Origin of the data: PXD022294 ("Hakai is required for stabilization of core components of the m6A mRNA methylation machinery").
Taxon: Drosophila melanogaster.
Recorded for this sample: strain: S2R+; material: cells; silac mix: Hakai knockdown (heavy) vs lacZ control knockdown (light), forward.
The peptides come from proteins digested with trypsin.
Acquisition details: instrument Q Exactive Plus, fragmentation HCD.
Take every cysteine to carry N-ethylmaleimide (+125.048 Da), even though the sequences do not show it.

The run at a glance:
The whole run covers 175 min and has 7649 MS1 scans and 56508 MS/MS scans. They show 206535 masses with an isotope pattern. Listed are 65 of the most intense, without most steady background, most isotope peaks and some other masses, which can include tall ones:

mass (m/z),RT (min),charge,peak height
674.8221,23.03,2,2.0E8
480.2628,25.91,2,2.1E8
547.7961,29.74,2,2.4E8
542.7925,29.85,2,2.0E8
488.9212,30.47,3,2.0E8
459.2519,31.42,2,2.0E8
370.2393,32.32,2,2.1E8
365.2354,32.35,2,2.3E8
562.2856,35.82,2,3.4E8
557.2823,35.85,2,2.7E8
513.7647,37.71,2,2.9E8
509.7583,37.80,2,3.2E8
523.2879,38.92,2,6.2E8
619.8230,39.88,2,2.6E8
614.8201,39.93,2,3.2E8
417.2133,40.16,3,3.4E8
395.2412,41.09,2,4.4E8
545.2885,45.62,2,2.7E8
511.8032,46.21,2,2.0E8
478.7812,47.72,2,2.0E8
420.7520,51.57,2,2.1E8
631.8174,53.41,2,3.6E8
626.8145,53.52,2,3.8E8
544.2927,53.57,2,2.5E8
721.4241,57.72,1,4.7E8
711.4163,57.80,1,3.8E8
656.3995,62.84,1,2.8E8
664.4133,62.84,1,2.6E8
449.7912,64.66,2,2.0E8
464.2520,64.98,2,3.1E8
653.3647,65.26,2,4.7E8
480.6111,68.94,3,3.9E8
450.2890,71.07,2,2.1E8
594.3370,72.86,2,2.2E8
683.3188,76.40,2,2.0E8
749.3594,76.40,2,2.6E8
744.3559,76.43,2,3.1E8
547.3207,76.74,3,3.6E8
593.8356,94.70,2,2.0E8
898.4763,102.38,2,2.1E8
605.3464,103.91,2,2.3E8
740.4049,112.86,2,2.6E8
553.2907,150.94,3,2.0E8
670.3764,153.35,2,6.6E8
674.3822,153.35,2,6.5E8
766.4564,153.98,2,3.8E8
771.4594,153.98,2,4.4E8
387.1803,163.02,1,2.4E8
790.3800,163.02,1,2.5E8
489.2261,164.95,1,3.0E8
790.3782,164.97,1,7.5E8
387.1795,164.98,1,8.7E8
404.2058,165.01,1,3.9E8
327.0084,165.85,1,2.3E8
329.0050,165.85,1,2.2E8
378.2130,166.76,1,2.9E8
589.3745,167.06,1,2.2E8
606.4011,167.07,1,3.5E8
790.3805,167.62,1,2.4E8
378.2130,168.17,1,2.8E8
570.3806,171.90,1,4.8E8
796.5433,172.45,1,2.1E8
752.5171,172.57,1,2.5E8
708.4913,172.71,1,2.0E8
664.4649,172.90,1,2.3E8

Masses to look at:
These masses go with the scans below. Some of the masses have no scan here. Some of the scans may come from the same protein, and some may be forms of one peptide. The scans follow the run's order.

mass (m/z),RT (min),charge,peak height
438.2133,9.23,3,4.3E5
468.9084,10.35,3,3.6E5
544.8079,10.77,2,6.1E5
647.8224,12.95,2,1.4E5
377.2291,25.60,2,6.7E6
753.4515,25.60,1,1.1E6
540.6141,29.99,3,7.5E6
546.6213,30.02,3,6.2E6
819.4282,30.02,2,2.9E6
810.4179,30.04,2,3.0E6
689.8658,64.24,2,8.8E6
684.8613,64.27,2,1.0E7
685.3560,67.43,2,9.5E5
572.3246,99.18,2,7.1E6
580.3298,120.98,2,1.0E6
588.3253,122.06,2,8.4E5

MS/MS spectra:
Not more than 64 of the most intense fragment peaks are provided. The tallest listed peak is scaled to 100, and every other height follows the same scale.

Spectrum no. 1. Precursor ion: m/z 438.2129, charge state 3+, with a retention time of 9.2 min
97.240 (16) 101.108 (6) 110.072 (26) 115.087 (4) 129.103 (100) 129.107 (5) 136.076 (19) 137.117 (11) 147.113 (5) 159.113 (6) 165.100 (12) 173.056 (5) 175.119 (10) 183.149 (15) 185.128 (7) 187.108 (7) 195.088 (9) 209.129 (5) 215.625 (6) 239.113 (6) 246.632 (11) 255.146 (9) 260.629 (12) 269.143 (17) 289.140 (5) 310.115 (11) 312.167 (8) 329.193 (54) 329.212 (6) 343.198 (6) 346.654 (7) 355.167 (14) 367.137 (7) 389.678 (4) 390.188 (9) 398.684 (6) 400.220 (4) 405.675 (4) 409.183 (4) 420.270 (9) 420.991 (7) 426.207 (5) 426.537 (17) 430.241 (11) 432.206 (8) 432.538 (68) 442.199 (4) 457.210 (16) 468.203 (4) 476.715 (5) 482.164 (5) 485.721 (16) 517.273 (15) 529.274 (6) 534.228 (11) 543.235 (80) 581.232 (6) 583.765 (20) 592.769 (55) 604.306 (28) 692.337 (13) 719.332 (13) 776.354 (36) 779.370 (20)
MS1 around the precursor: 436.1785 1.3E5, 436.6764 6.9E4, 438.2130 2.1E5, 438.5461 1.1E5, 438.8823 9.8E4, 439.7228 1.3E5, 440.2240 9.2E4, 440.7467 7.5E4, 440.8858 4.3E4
Fragment annotation: 175.12 [y1 +R], 329.19 [y3 +PG], 165.10 [y3²⁺], 430.24 [y4 +T], 215.63 [y4²⁺], 517.27 [y5 +S], 604.31 [y6 +S], 719.33 [y7 +D], 776.35 [y8 +G], 457.21 [y9²⁺ +H], 485.72 [y10²⁺ +G], 543.24 [y11²⁺ +N[Deamidated]], 592.77 [y12²⁺ +V], 343.20 [b3 +KVN[Deamidated]], 400.22 [b4 +G], 269.14 [b5²⁺ +H], 355.17 [b7²⁺ +GD], 398.68 [b8²⁺ +S], 442.20 [b9²⁺ +S], 312.17 [y3-NH3], 476.72 [y10-H2O²⁺], 534.23 [y11-H2O²⁺], 583.77 [y12-H2O²⁺], 260.63 [b5-NH3²⁺], 289.14 [b6-NH3²⁺], 346.65 [b7-NH3²⁺], 389.68 [b8-H2O²⁺], 101.11 [a1], 432.21 [parent-H2O³⁺], 432.54 [parent-NH3³⁺], 173.06 [internal-N[Deamidated]G], 195.09 [internal-GH], 310.12 [internal-N[Deamidated]GH], 367.14 [internal-N[Deamidated]GHG], 409.18 [internal-VN[Deamidated]GH], 110.07 [immonium H]
Proposed peptide: KVN[Deamidated]GHGDSSTPGR, probability 99%

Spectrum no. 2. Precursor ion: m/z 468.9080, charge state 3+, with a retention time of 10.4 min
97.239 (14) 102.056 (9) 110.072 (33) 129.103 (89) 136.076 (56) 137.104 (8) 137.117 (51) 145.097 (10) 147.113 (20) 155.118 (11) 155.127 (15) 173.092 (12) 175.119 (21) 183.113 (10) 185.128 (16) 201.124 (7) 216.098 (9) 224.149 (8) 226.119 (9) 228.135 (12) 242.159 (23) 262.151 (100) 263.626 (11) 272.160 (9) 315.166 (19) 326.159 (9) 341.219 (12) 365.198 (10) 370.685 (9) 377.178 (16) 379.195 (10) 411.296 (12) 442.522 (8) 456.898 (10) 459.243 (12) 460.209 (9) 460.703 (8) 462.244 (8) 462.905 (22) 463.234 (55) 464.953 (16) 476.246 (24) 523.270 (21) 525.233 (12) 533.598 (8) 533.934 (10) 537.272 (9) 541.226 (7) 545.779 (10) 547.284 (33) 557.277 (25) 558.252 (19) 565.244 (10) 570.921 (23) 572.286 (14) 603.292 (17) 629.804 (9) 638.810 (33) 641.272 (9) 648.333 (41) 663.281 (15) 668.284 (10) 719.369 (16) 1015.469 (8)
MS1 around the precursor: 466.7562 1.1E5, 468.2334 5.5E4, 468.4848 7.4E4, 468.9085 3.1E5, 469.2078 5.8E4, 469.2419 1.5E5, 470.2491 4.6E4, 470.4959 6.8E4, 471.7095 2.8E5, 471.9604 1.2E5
Fragment annotation: 175.12 [y1 +R], 262.15 [y2 +S], 377.18 [y3 +D], 476.25 [y4 +V], 547.28 [y5 +A], 648.33 [y6 +T], 719.37 [y7 +A], 545.78 [y10²⁺ +QDK], 603.29 [y11²⁺ +D], 638.81 [y12²⁺ +A], 315.17 [b3 +KAD], 558.25 [b5 +QD], 379.20 [b7²⁺ +KA], 572.29 [b11²⁺], 629.80 [y12-H2O²⁺], 183.11 [b2-NH3], 541.23 [b5-NH3], 370.69 [b7-NH3²⁺], 462.91 [parent-H2O³⁺], 463.23 [parent-NH3³⁺], 145.10 [internal-AT-CO], 173.09 [internal-AT], 272.16 [internal-TAV]
Proposed peptide: KADQDKATAVDSR, probability 99%

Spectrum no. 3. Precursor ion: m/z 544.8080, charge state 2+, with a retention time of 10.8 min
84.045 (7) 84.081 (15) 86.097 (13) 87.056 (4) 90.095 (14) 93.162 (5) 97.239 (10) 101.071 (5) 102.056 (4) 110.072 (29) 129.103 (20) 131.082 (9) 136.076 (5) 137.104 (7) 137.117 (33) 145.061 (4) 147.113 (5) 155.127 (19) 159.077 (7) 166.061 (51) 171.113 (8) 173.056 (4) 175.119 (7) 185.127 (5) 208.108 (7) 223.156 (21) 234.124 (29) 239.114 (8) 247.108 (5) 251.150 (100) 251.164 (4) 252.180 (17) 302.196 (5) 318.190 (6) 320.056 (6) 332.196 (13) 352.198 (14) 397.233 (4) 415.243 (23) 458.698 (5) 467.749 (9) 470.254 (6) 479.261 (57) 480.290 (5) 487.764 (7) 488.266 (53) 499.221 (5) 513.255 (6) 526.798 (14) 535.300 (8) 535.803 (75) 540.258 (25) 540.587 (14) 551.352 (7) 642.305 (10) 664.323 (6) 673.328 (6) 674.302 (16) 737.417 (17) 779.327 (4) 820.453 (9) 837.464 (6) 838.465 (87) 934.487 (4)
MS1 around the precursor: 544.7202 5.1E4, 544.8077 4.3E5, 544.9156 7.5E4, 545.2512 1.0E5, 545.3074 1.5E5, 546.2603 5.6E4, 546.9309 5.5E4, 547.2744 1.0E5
Fragment annotation: no ion series assigned
Proposed peptide: no confident match

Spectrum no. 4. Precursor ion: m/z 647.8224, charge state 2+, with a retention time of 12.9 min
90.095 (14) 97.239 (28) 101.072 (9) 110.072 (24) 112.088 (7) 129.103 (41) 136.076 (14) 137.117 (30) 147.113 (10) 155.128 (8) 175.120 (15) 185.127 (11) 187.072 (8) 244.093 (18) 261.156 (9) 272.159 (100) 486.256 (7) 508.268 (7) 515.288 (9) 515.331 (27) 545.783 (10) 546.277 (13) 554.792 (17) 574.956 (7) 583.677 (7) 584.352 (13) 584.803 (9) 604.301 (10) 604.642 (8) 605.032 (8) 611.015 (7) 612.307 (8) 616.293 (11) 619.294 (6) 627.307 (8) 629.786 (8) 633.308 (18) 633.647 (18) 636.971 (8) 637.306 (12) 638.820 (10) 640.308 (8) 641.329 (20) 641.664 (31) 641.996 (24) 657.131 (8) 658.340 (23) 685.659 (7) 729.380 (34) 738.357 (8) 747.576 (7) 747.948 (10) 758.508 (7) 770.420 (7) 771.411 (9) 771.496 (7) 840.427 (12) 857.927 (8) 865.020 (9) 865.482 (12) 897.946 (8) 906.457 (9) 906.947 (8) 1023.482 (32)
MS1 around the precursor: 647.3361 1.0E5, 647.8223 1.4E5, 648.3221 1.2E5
Fragment annotation: 185.13 [y1 +R[Label:13C(6)15N(4)]], 272.16 [y2 +S], 486.26 [y4 +VD], 658.34 [y6 +TA], 729.38 [y7 +A], 865.48 [y8 +K[Label:13C(6)15N(2)]], 554.79 [y10²⁺ +QD], 612.31 [y11²⁺ +D], 187.07 [b2 +AD], 637.31 [b6], 738.36 [b7 +T], 1023.48 [b10 +AVD], 545.78 [y10-H2O²⁺], 546.28 [y10-NH3²⁺], 619.29 [b6-H2O], 638.82 [parent-H2O²⁺], 101.07 [immonium Q]
Proposed peptide: ADQDK[Label:13C(6)15N(2)]ATAVDSR[Label:13C(6)15N(4)], probability 99%

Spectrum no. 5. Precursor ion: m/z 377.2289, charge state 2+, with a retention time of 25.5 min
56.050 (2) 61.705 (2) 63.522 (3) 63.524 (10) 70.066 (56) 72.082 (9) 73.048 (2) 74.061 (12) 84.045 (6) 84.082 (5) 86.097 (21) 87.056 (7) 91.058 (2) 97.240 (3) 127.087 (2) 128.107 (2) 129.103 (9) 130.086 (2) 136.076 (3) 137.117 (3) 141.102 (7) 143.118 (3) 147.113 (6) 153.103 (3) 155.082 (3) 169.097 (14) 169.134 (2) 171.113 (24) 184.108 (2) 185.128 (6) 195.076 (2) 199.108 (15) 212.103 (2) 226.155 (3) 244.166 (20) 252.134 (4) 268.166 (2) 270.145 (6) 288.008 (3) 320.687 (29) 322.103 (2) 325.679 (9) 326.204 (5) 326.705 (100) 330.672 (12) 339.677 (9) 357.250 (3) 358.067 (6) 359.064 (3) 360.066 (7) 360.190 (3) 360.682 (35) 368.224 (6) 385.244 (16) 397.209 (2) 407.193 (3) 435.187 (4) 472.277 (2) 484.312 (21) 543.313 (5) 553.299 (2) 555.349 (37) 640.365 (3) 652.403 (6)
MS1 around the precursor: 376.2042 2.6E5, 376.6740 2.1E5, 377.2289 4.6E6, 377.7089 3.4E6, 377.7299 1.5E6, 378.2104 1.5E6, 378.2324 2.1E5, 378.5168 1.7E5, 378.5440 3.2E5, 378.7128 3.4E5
Fragment annotation: 185.13 [y1 +R[Label:13C(6)15N(4)]], 385.24 [y3 +TV], 484.31 [y4 +V], 555.35 [y5 +A], 652.40 [y6 +P], 326.71 [y6²⁺], 199.11 [b2 +TP], 270.15 [b3 +A], 252.13 [b3-H2O], 74.06 [a1], 171.11 [a2], 368.22 [parent-H2O²⁺], 141.10 [internal-PA-CO], 169.10 [internal-PA], 268.17 [internal-PAV], 70.07 [immonium P], 72.08 [immonium V]
Proposed peptide: TPAVTVR[Label:13C(6)15N(4)], probability 98%

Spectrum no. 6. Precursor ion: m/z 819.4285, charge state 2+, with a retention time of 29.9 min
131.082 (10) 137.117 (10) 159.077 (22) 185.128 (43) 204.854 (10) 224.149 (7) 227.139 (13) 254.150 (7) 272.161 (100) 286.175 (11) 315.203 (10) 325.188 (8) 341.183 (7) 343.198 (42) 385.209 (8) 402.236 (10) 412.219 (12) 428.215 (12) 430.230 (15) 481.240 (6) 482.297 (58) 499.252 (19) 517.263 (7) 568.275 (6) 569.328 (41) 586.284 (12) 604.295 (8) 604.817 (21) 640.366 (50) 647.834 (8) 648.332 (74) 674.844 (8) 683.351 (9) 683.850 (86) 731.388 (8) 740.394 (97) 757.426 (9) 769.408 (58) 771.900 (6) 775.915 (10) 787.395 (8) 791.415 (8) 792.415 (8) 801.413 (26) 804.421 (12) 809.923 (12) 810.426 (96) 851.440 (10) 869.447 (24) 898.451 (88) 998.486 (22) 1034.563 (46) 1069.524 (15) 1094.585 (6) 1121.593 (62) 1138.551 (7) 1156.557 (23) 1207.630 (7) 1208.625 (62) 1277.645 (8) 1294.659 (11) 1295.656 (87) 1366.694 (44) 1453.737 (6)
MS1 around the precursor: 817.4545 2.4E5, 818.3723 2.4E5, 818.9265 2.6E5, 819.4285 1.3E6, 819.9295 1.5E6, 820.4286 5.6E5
Fragment annotation: 185.13 [y1 +R[Label:13C(6)15N(4)]], 286.18 [y2 +T], 482.30 [y4 +PV], 569.33 [y5 +S], 640.37 [y6 +A], 769.41 [y7 +E], 898.45 [y8 +E], 1034.56 [y9 +K[Label:13C(6)15N(2)]], 1121.59 [y10 +S], 1208.63 [y11 +S], 604.82 [y11²⁺], 1295.66 [y12 +S], 648.33 [y12²⁺], 1366.69 [y13 +A], 683.85 [y13²⁺], 775.92 [y15²⁺ +AL], 159.08 [b2 +SA], 272.16 [b3 +L], 343.20 [b4 +A], 430.23 [b5 +S], 517.26 [b6 +S], 604.30 [b7 +S], 869.45 [b9 +K[Label:13C(6)15N(2)]E], 998.49 [b10 +E], 1069.52 [b11 +A], 1156.56 [b12 +S], 1453.74 [b15 +PVT], 1277.65 [y12-H2O], 674.84 [y13-H2O²⁺], 731.39 [y14-H2O²⁺], 254.15 [b3-H2O], 325.19 [b4-H2O], 412.22 [b5-H2O], 499.25 [b6-H2O], 586.28 [b7-H2O], 851.44 [b9-H2O], 1138.55 [b12-H2O], 131.08 [a2], 315.20 [a4], 402.24 [a5], 810.43 [parent-H2O²⁺], 224.15 [internal-SK[Label:13C(6)15N(2)]], 385.21 [internal-SPVT]
Proposed peptide: SALASSSK[Label:13C(6)15N(2)]EEASPVTR[Label:13C(6)15N(4)], probability 99%

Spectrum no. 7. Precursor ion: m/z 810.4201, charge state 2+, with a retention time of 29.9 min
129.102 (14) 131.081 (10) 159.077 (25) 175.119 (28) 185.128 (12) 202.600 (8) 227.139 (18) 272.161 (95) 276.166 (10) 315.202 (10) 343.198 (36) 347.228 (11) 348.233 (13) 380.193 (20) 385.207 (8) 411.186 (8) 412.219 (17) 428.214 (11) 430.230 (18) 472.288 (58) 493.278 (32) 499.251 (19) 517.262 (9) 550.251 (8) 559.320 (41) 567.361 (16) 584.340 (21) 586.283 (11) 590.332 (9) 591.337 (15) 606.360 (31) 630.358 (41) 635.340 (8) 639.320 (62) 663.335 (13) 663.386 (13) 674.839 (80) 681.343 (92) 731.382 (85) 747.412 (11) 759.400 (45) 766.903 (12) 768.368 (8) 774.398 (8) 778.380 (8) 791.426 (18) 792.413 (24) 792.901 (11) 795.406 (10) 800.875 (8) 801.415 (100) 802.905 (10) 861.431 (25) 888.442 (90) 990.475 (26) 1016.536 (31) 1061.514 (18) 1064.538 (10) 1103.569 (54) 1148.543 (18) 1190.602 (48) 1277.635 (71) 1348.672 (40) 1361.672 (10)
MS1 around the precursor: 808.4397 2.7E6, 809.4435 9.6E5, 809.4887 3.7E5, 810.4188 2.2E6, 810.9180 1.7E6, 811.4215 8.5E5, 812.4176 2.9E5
Compared with scan 6, this peptide measures about 18.02 Da lighter. The peaks in common include scan 6's b2, b3, b4, b5 and b6. Shifted by that mass, divided by the ion's charge: that scan's y9 to 1016.54, y10 to 1103.57, y11 to 1190.60, y12 to 1277.64, y12²⁺ to 639.32.
Fragment annotation: 175.12 [y1 +R], 276.17 [y2 +T], 472.29 [y4 +PV], 559.32 [y5 +S], 630.36 [y6 +A], 759.40 [y7 +E], 888.44 [y8 +E], 1016.54 [y9 +K], 1103.57 [y10 +S], 1190.60 [y11 +S], 1277.64 [y12 +S], 639.32 [y12²⁺], 1348.67 [y13 +A], 674.84 [y13²⁺], 731.38 [y14²⁺ +L], 766.90 [y15²⁺ +A], 159.08 [b2 +SA], 272.16 [b3 +L], 343.20 [b4 +A], 430.23 [b5 +S], 517.26 [b6 +S], 861.43 [b9 +SKE], 990.48 [b10 +E], 1061.51 [b11 +A], 1148.54 [b12 +S], 412.22 [b5-H2O], 499.25 [b6-H2O], 586.28 [b7-H2O], 131.08 [a2], 315.20 [a4], 801.42 [parent-H2O²⁺], 185.13 [internal-AL], 385.21 [internal-SPVT]
Proposed peptide: SALASSSKEEASPVTR, probability 99%

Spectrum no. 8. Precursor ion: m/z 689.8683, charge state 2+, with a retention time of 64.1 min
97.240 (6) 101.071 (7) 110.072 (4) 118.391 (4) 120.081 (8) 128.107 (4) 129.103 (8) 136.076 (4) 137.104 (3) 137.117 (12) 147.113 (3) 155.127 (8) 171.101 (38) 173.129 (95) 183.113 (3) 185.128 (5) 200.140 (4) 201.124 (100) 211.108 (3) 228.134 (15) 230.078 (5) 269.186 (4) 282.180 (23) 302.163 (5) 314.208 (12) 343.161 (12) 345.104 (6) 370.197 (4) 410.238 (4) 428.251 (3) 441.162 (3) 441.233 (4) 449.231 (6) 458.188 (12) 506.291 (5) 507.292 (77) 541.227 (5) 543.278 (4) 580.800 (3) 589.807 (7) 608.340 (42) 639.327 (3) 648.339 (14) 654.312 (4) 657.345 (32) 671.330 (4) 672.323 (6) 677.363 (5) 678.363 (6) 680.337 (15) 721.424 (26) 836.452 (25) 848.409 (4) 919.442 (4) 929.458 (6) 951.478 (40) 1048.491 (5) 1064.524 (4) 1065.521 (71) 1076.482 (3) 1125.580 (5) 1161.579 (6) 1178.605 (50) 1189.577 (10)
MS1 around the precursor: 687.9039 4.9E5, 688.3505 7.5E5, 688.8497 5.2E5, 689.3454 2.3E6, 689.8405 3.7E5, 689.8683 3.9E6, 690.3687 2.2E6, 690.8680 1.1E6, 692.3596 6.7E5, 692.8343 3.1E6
Fragment annotation: 185.13 [y1 +R[Label:13C(6)15N(4)]], 282.18 [y2 +P], 410.24 [y3 +Q], 507.29 [y4 +P], 608.34 [y5 +T], 721.42 [y6 +L], 836.45 [y7 +D], 951.48 [y8 +D], 1065.52 [y9 +N], 1178.61 [y10 +I], 589.81 [y10²⁺], 201.12 [b2 +TV], 314.21 [b3 +I], 428.25 [b4 +N], 543.28 [b5 +D], 1048.49 [y9-NH3], 1161.58 [y10-NH3], 580.80 [y10-H2O²⁺], 183.11 [b2-H2O], 173.13 [a2], 200.14 [internal-IN-CO], 228.13 [internal-IN], 230.08 [internal-ND], 343.16 [internal-IND], 345.10 [internal-NDD], 458.19 [internal-INDD], 101.07 [immonium Q]
Proposed peptide: TVINDDLTPQPR[Label:13C(6)15N(4)], probability 99%

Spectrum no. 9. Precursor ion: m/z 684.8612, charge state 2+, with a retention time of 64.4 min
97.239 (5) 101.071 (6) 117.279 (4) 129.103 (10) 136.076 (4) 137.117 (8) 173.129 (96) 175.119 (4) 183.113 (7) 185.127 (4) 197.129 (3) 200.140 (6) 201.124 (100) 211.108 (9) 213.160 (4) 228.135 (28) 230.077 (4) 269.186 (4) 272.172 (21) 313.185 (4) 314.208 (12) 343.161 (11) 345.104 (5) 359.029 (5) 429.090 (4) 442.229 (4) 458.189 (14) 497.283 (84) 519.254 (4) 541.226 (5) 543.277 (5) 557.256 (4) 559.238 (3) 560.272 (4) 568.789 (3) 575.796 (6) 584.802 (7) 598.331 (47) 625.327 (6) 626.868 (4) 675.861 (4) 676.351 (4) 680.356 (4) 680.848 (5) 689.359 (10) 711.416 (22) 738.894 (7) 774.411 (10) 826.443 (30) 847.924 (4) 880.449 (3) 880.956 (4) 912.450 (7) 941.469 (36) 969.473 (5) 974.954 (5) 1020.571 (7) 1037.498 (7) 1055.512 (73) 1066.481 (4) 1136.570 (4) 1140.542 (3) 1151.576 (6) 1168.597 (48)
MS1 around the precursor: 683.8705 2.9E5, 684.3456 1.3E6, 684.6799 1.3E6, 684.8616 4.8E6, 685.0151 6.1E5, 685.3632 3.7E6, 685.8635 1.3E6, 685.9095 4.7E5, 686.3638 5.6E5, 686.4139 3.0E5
Relative to scan 8, the neutral mass is about 10.01 Da lighter. Shared peaks include that scan's b2, b3 and b5. Shifted by that mass: scan 8's y1 to 175.12, y2 to 272.17, y4 to 497.28, y5 to 598.33, y6 to 711.42.
Fragment annotation: 175.12 [y1 +R], 272.17 [y2 +P], 497.28 [y4 +PQ], 598.33 [y5 +T], 711.42 [y6 +L], 826.44 [y7 +D], 941.47 [y8 +D], 1055.51 [y9 +N], 1168.60 [y10 +I], 584.80 [y10²⁺], 201.12 [b2 +TV], 314.21 [b3 +I], 543.28 [b5 +ND], 1037.50 [y9-H2O], 519.25 [y9-H2O²⁺], 1151.58 [y10-NH3], 575.80 [y10-H2O²⁺], 625.33 [y11-H2O²⁺], 183.11 [b2-H2O], 173.13 [a2], 675.86 [parent-H2O²⁺], 676.35 [parent-NH3²⁺], 200.14 [internal-IN-CO], 213.16 [internal-VI], 228.14 [internal-IN], 230.08 [internal-ND], 343.16 [internal-IND], 345.10 [internal-NDD], 442.23 [internal-VIND], 458.19 [internal-INDD], 101.07 [immonium Q]
Proposed peptide: TVINDDLTPQPR, probability 99%

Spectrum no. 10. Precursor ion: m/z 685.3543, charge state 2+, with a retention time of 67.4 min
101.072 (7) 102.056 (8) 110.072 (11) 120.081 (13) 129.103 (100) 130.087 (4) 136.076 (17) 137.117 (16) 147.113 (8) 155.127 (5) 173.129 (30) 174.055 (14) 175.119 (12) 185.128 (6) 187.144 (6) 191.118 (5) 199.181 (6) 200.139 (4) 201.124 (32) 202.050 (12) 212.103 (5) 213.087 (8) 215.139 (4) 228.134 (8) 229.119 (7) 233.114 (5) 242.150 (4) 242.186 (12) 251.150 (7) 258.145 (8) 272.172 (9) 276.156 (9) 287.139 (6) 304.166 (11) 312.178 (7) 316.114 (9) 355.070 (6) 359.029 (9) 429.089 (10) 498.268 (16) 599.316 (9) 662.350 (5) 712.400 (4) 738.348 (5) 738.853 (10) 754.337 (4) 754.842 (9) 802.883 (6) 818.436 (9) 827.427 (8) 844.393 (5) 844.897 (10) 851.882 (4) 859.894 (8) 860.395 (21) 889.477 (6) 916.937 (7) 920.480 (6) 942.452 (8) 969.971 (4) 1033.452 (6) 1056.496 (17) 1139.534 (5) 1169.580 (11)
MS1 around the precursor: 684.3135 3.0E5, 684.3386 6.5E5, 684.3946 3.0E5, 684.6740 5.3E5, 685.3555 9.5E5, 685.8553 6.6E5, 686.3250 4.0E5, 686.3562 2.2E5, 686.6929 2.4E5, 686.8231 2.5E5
Relative to scan 9, the neutral mass is about 0.99 Da heavier. Recurring here: scan 9's b2, y1 and y2. Shifted by that mass: scan 9's y4 to 498.27, y5 to 599.32, y6 to 712.40, y7 to 827.43, y8 to 942.45.
Fragment annotation: 175.12 [y1 +R], 272.17 [y2 +P], 498.27 [y4 +PQ[Deamidated]], 599.32 [y5 +T], 712.40 [y6 +L], 827.43 [y7 +D], 942.45 [y8 +D], 1056.50 [y9 +N], 1169.58 [y10 +I], 201.12 [b2 +TV], 173.13 [a2]
Proposed peptide: TVINDDLTPQ[Deamidated]PR, probability 95%

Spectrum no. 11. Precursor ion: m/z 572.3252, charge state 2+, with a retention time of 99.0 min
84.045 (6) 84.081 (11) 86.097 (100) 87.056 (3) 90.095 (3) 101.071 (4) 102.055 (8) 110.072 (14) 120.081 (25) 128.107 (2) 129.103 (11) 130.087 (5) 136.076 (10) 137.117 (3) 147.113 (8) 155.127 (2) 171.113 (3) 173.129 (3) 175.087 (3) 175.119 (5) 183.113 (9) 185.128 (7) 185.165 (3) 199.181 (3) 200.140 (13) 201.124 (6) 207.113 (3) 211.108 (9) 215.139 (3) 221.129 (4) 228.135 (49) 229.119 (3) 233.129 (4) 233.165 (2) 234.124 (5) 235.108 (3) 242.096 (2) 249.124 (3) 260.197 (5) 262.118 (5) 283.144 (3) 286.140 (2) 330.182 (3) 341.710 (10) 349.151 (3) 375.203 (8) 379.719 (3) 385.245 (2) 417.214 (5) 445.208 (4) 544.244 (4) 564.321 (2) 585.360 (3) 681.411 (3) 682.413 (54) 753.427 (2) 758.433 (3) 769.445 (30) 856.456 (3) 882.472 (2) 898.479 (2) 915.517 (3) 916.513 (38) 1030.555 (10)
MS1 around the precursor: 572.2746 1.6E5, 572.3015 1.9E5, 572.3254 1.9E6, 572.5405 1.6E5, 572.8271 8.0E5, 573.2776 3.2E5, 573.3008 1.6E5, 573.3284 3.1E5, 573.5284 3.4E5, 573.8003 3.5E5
Fragment annotation: 185.13 [y1 +R[Label:13C(6)15N(4)]], 385.25 [y3 +SL], 585.36 [y5 +SI], 682.41 [y6 +P], 341.71 [y6²⁺], 769.45 [y7 +S], 916.51 [y8 +F], 1030.56 [y9 +N], 228.14 [b2 +IN], 375.20 [b3 +F], 211.11 [b2-NH3], 445.21 [b4-NH3], 200.14 [a2], 173.13 [internal-SI-CO], 183.11 [internal-SI-H2O], 201.12 [internal-SI], 207.11 [internal-FS-CO], 234.12 [internal-NF-CO], 235.11 [internal-FS], 262.12 [internal-NF], 349.15 [internal-NFS], 86.10 [immonium L/I], 87.06 [immonium N], 120.08 [immonium F]
Proposed peptide: INFSPSISLR[Label:13C(6)15N(4)], probability 99%

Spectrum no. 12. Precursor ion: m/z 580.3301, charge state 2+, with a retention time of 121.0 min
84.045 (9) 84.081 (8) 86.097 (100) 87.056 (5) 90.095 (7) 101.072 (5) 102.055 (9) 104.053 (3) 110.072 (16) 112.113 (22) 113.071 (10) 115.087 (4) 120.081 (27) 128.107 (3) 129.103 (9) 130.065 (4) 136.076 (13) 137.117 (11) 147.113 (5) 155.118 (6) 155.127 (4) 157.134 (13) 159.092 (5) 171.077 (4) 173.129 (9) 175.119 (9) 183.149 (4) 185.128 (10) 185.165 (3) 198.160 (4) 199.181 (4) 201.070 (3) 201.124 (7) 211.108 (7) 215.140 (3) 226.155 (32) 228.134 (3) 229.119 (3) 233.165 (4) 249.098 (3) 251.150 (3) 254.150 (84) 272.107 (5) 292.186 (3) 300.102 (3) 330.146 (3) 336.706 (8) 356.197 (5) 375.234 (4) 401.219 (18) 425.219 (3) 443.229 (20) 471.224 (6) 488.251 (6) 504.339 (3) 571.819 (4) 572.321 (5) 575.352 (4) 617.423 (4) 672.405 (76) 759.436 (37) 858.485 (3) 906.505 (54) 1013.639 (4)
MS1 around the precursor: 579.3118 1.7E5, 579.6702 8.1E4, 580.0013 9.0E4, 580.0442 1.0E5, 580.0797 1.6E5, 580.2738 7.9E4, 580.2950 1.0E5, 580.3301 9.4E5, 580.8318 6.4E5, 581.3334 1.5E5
Fragment annotation: 175.12 [y1 +R], 375.23 [y3 +SL], 575.35 [y5 +SI], 672.41 [y6 +P], 336.71 [y6²⁺], 759.44 [y7 +S], 906.51 [y8 +F], 254.15 [b2 +[Delta:H(2)C(2)]-IN], 401.22 [b3 +F], 488.25 [b4 +S], 471.22 [b4-NH3], 112.11 [a1], 226.16 [a2], 571.82 [parent-NH3²⁺], 173.13 [internal-SI-CO], 201.12 [internal-SI], 86.10 [immonium L/I], 87.06 [immonium N], 120.08 [immonium F], 572.32 [parent-NH3²⁺ isotope]
Proposed peptide: [Delta:H(2)C(2)]-INFSPSISLR, probability 85%

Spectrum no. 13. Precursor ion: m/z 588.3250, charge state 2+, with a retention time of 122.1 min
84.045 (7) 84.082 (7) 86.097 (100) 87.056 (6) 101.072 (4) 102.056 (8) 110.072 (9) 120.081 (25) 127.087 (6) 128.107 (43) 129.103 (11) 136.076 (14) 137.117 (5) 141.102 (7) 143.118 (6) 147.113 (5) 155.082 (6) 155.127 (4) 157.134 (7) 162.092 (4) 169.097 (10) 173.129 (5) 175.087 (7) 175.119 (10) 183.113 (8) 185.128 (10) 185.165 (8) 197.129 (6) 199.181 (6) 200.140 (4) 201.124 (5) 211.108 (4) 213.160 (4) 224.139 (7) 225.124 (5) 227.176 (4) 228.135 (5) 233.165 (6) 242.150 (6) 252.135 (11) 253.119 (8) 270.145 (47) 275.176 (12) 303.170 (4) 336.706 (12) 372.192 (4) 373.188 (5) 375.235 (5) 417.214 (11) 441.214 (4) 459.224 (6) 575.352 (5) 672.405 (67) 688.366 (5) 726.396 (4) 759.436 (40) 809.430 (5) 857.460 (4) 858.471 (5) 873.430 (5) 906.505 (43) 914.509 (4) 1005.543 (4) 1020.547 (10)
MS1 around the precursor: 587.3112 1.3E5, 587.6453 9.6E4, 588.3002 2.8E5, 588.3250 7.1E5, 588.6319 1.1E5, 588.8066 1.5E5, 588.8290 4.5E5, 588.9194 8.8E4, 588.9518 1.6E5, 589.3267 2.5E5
Against scan 12, the neutral mass is about 15.99 Da heavier. The peaks in common include scan 12's y1, y3, y5, y6, y6²⁺, y7 and y8. Shifted by that mass: scan 12's b2 to 270.15, b3 to 417.21.
Fragment annotation: 175.12 [y1 +R], 375.24 [y3 +SL], 575.35 [y5 +SI], 672.41 [y6 +P], 336.71 [y6²⁺], 759.44 [y7 +S], 906.51 [y8 +F], 1020.55 [y9 +N], 270.15 [b2 +[Acetyl]-IN], 417.21 [b3 +F], 252.14 [b2-H2O], 253.12 [b2-NH3], 128.11 [a1], 242.15 [a2], 173.13 [internal-SI-CO], 183.11 [internal-SI-H2O], 201.12 [internal-SI], 86.10 [immonium L/I], 87.06 [immonium N], 120.08 [immonium F]
Proposed peptide: [Acetyl]-INFSPSISLR, probability 75%

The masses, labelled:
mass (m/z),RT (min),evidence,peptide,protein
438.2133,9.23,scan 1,KVN[Deamidated]GHGDSSTPGR,ball
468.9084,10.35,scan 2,KADQDKATAVDSR,ball
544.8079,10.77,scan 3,unlabelled,-
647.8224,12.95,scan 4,ADQDK[Label:13C(6)15N(2)]ATAVDSR[Label:13C(6)15N(4)],ball
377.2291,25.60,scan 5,TPAVTVR[Label:13C(6)15N(4)],ball
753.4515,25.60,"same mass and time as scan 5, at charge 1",TPAVTVR[Label:13C(6)15N(4)],ball
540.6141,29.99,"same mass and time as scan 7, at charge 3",SALASSSKEEASPVTR,ball
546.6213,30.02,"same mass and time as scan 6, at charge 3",SALASSSK[Label:13C(6)15N(2)]EEASPVTR[Label:13C(6)15N(4)],ball
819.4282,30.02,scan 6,SALASSSK[Label:13C(6)15N(2)]EEASPVTR[Label:13C(6)15N(4)],ball
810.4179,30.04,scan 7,SALASSSKEEASPVTR,ball
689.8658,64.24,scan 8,TVINDDLTPQPR[Label:13C(6)15N(4)],ball
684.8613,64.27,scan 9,TVINDDLTPQPR,ball
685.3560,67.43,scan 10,TVINDDLTPQ[Deamidated]PR,ball
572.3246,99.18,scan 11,INFSPSISLR[Label:13C(6)15N(4)],ball
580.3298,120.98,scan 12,[Delta:H(2)C(2)]-INFSPSISLR,ball
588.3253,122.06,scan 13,[Acetyl]-INFSPSISLR (uncertain),"ball, if the peptide is right"

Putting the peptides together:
- Scans 1, 2, 4, 5, 6, 7, 8, 9, 10, 11 and 12: 7 peptides of Nucleosomal histone kinase 1 (ball, Q7KRY6). These scans cover residues 480-489, 496-507, 535-547, 553-568, 573-585 and 589-595 of its 599 residues. Scan 13 may belong here too.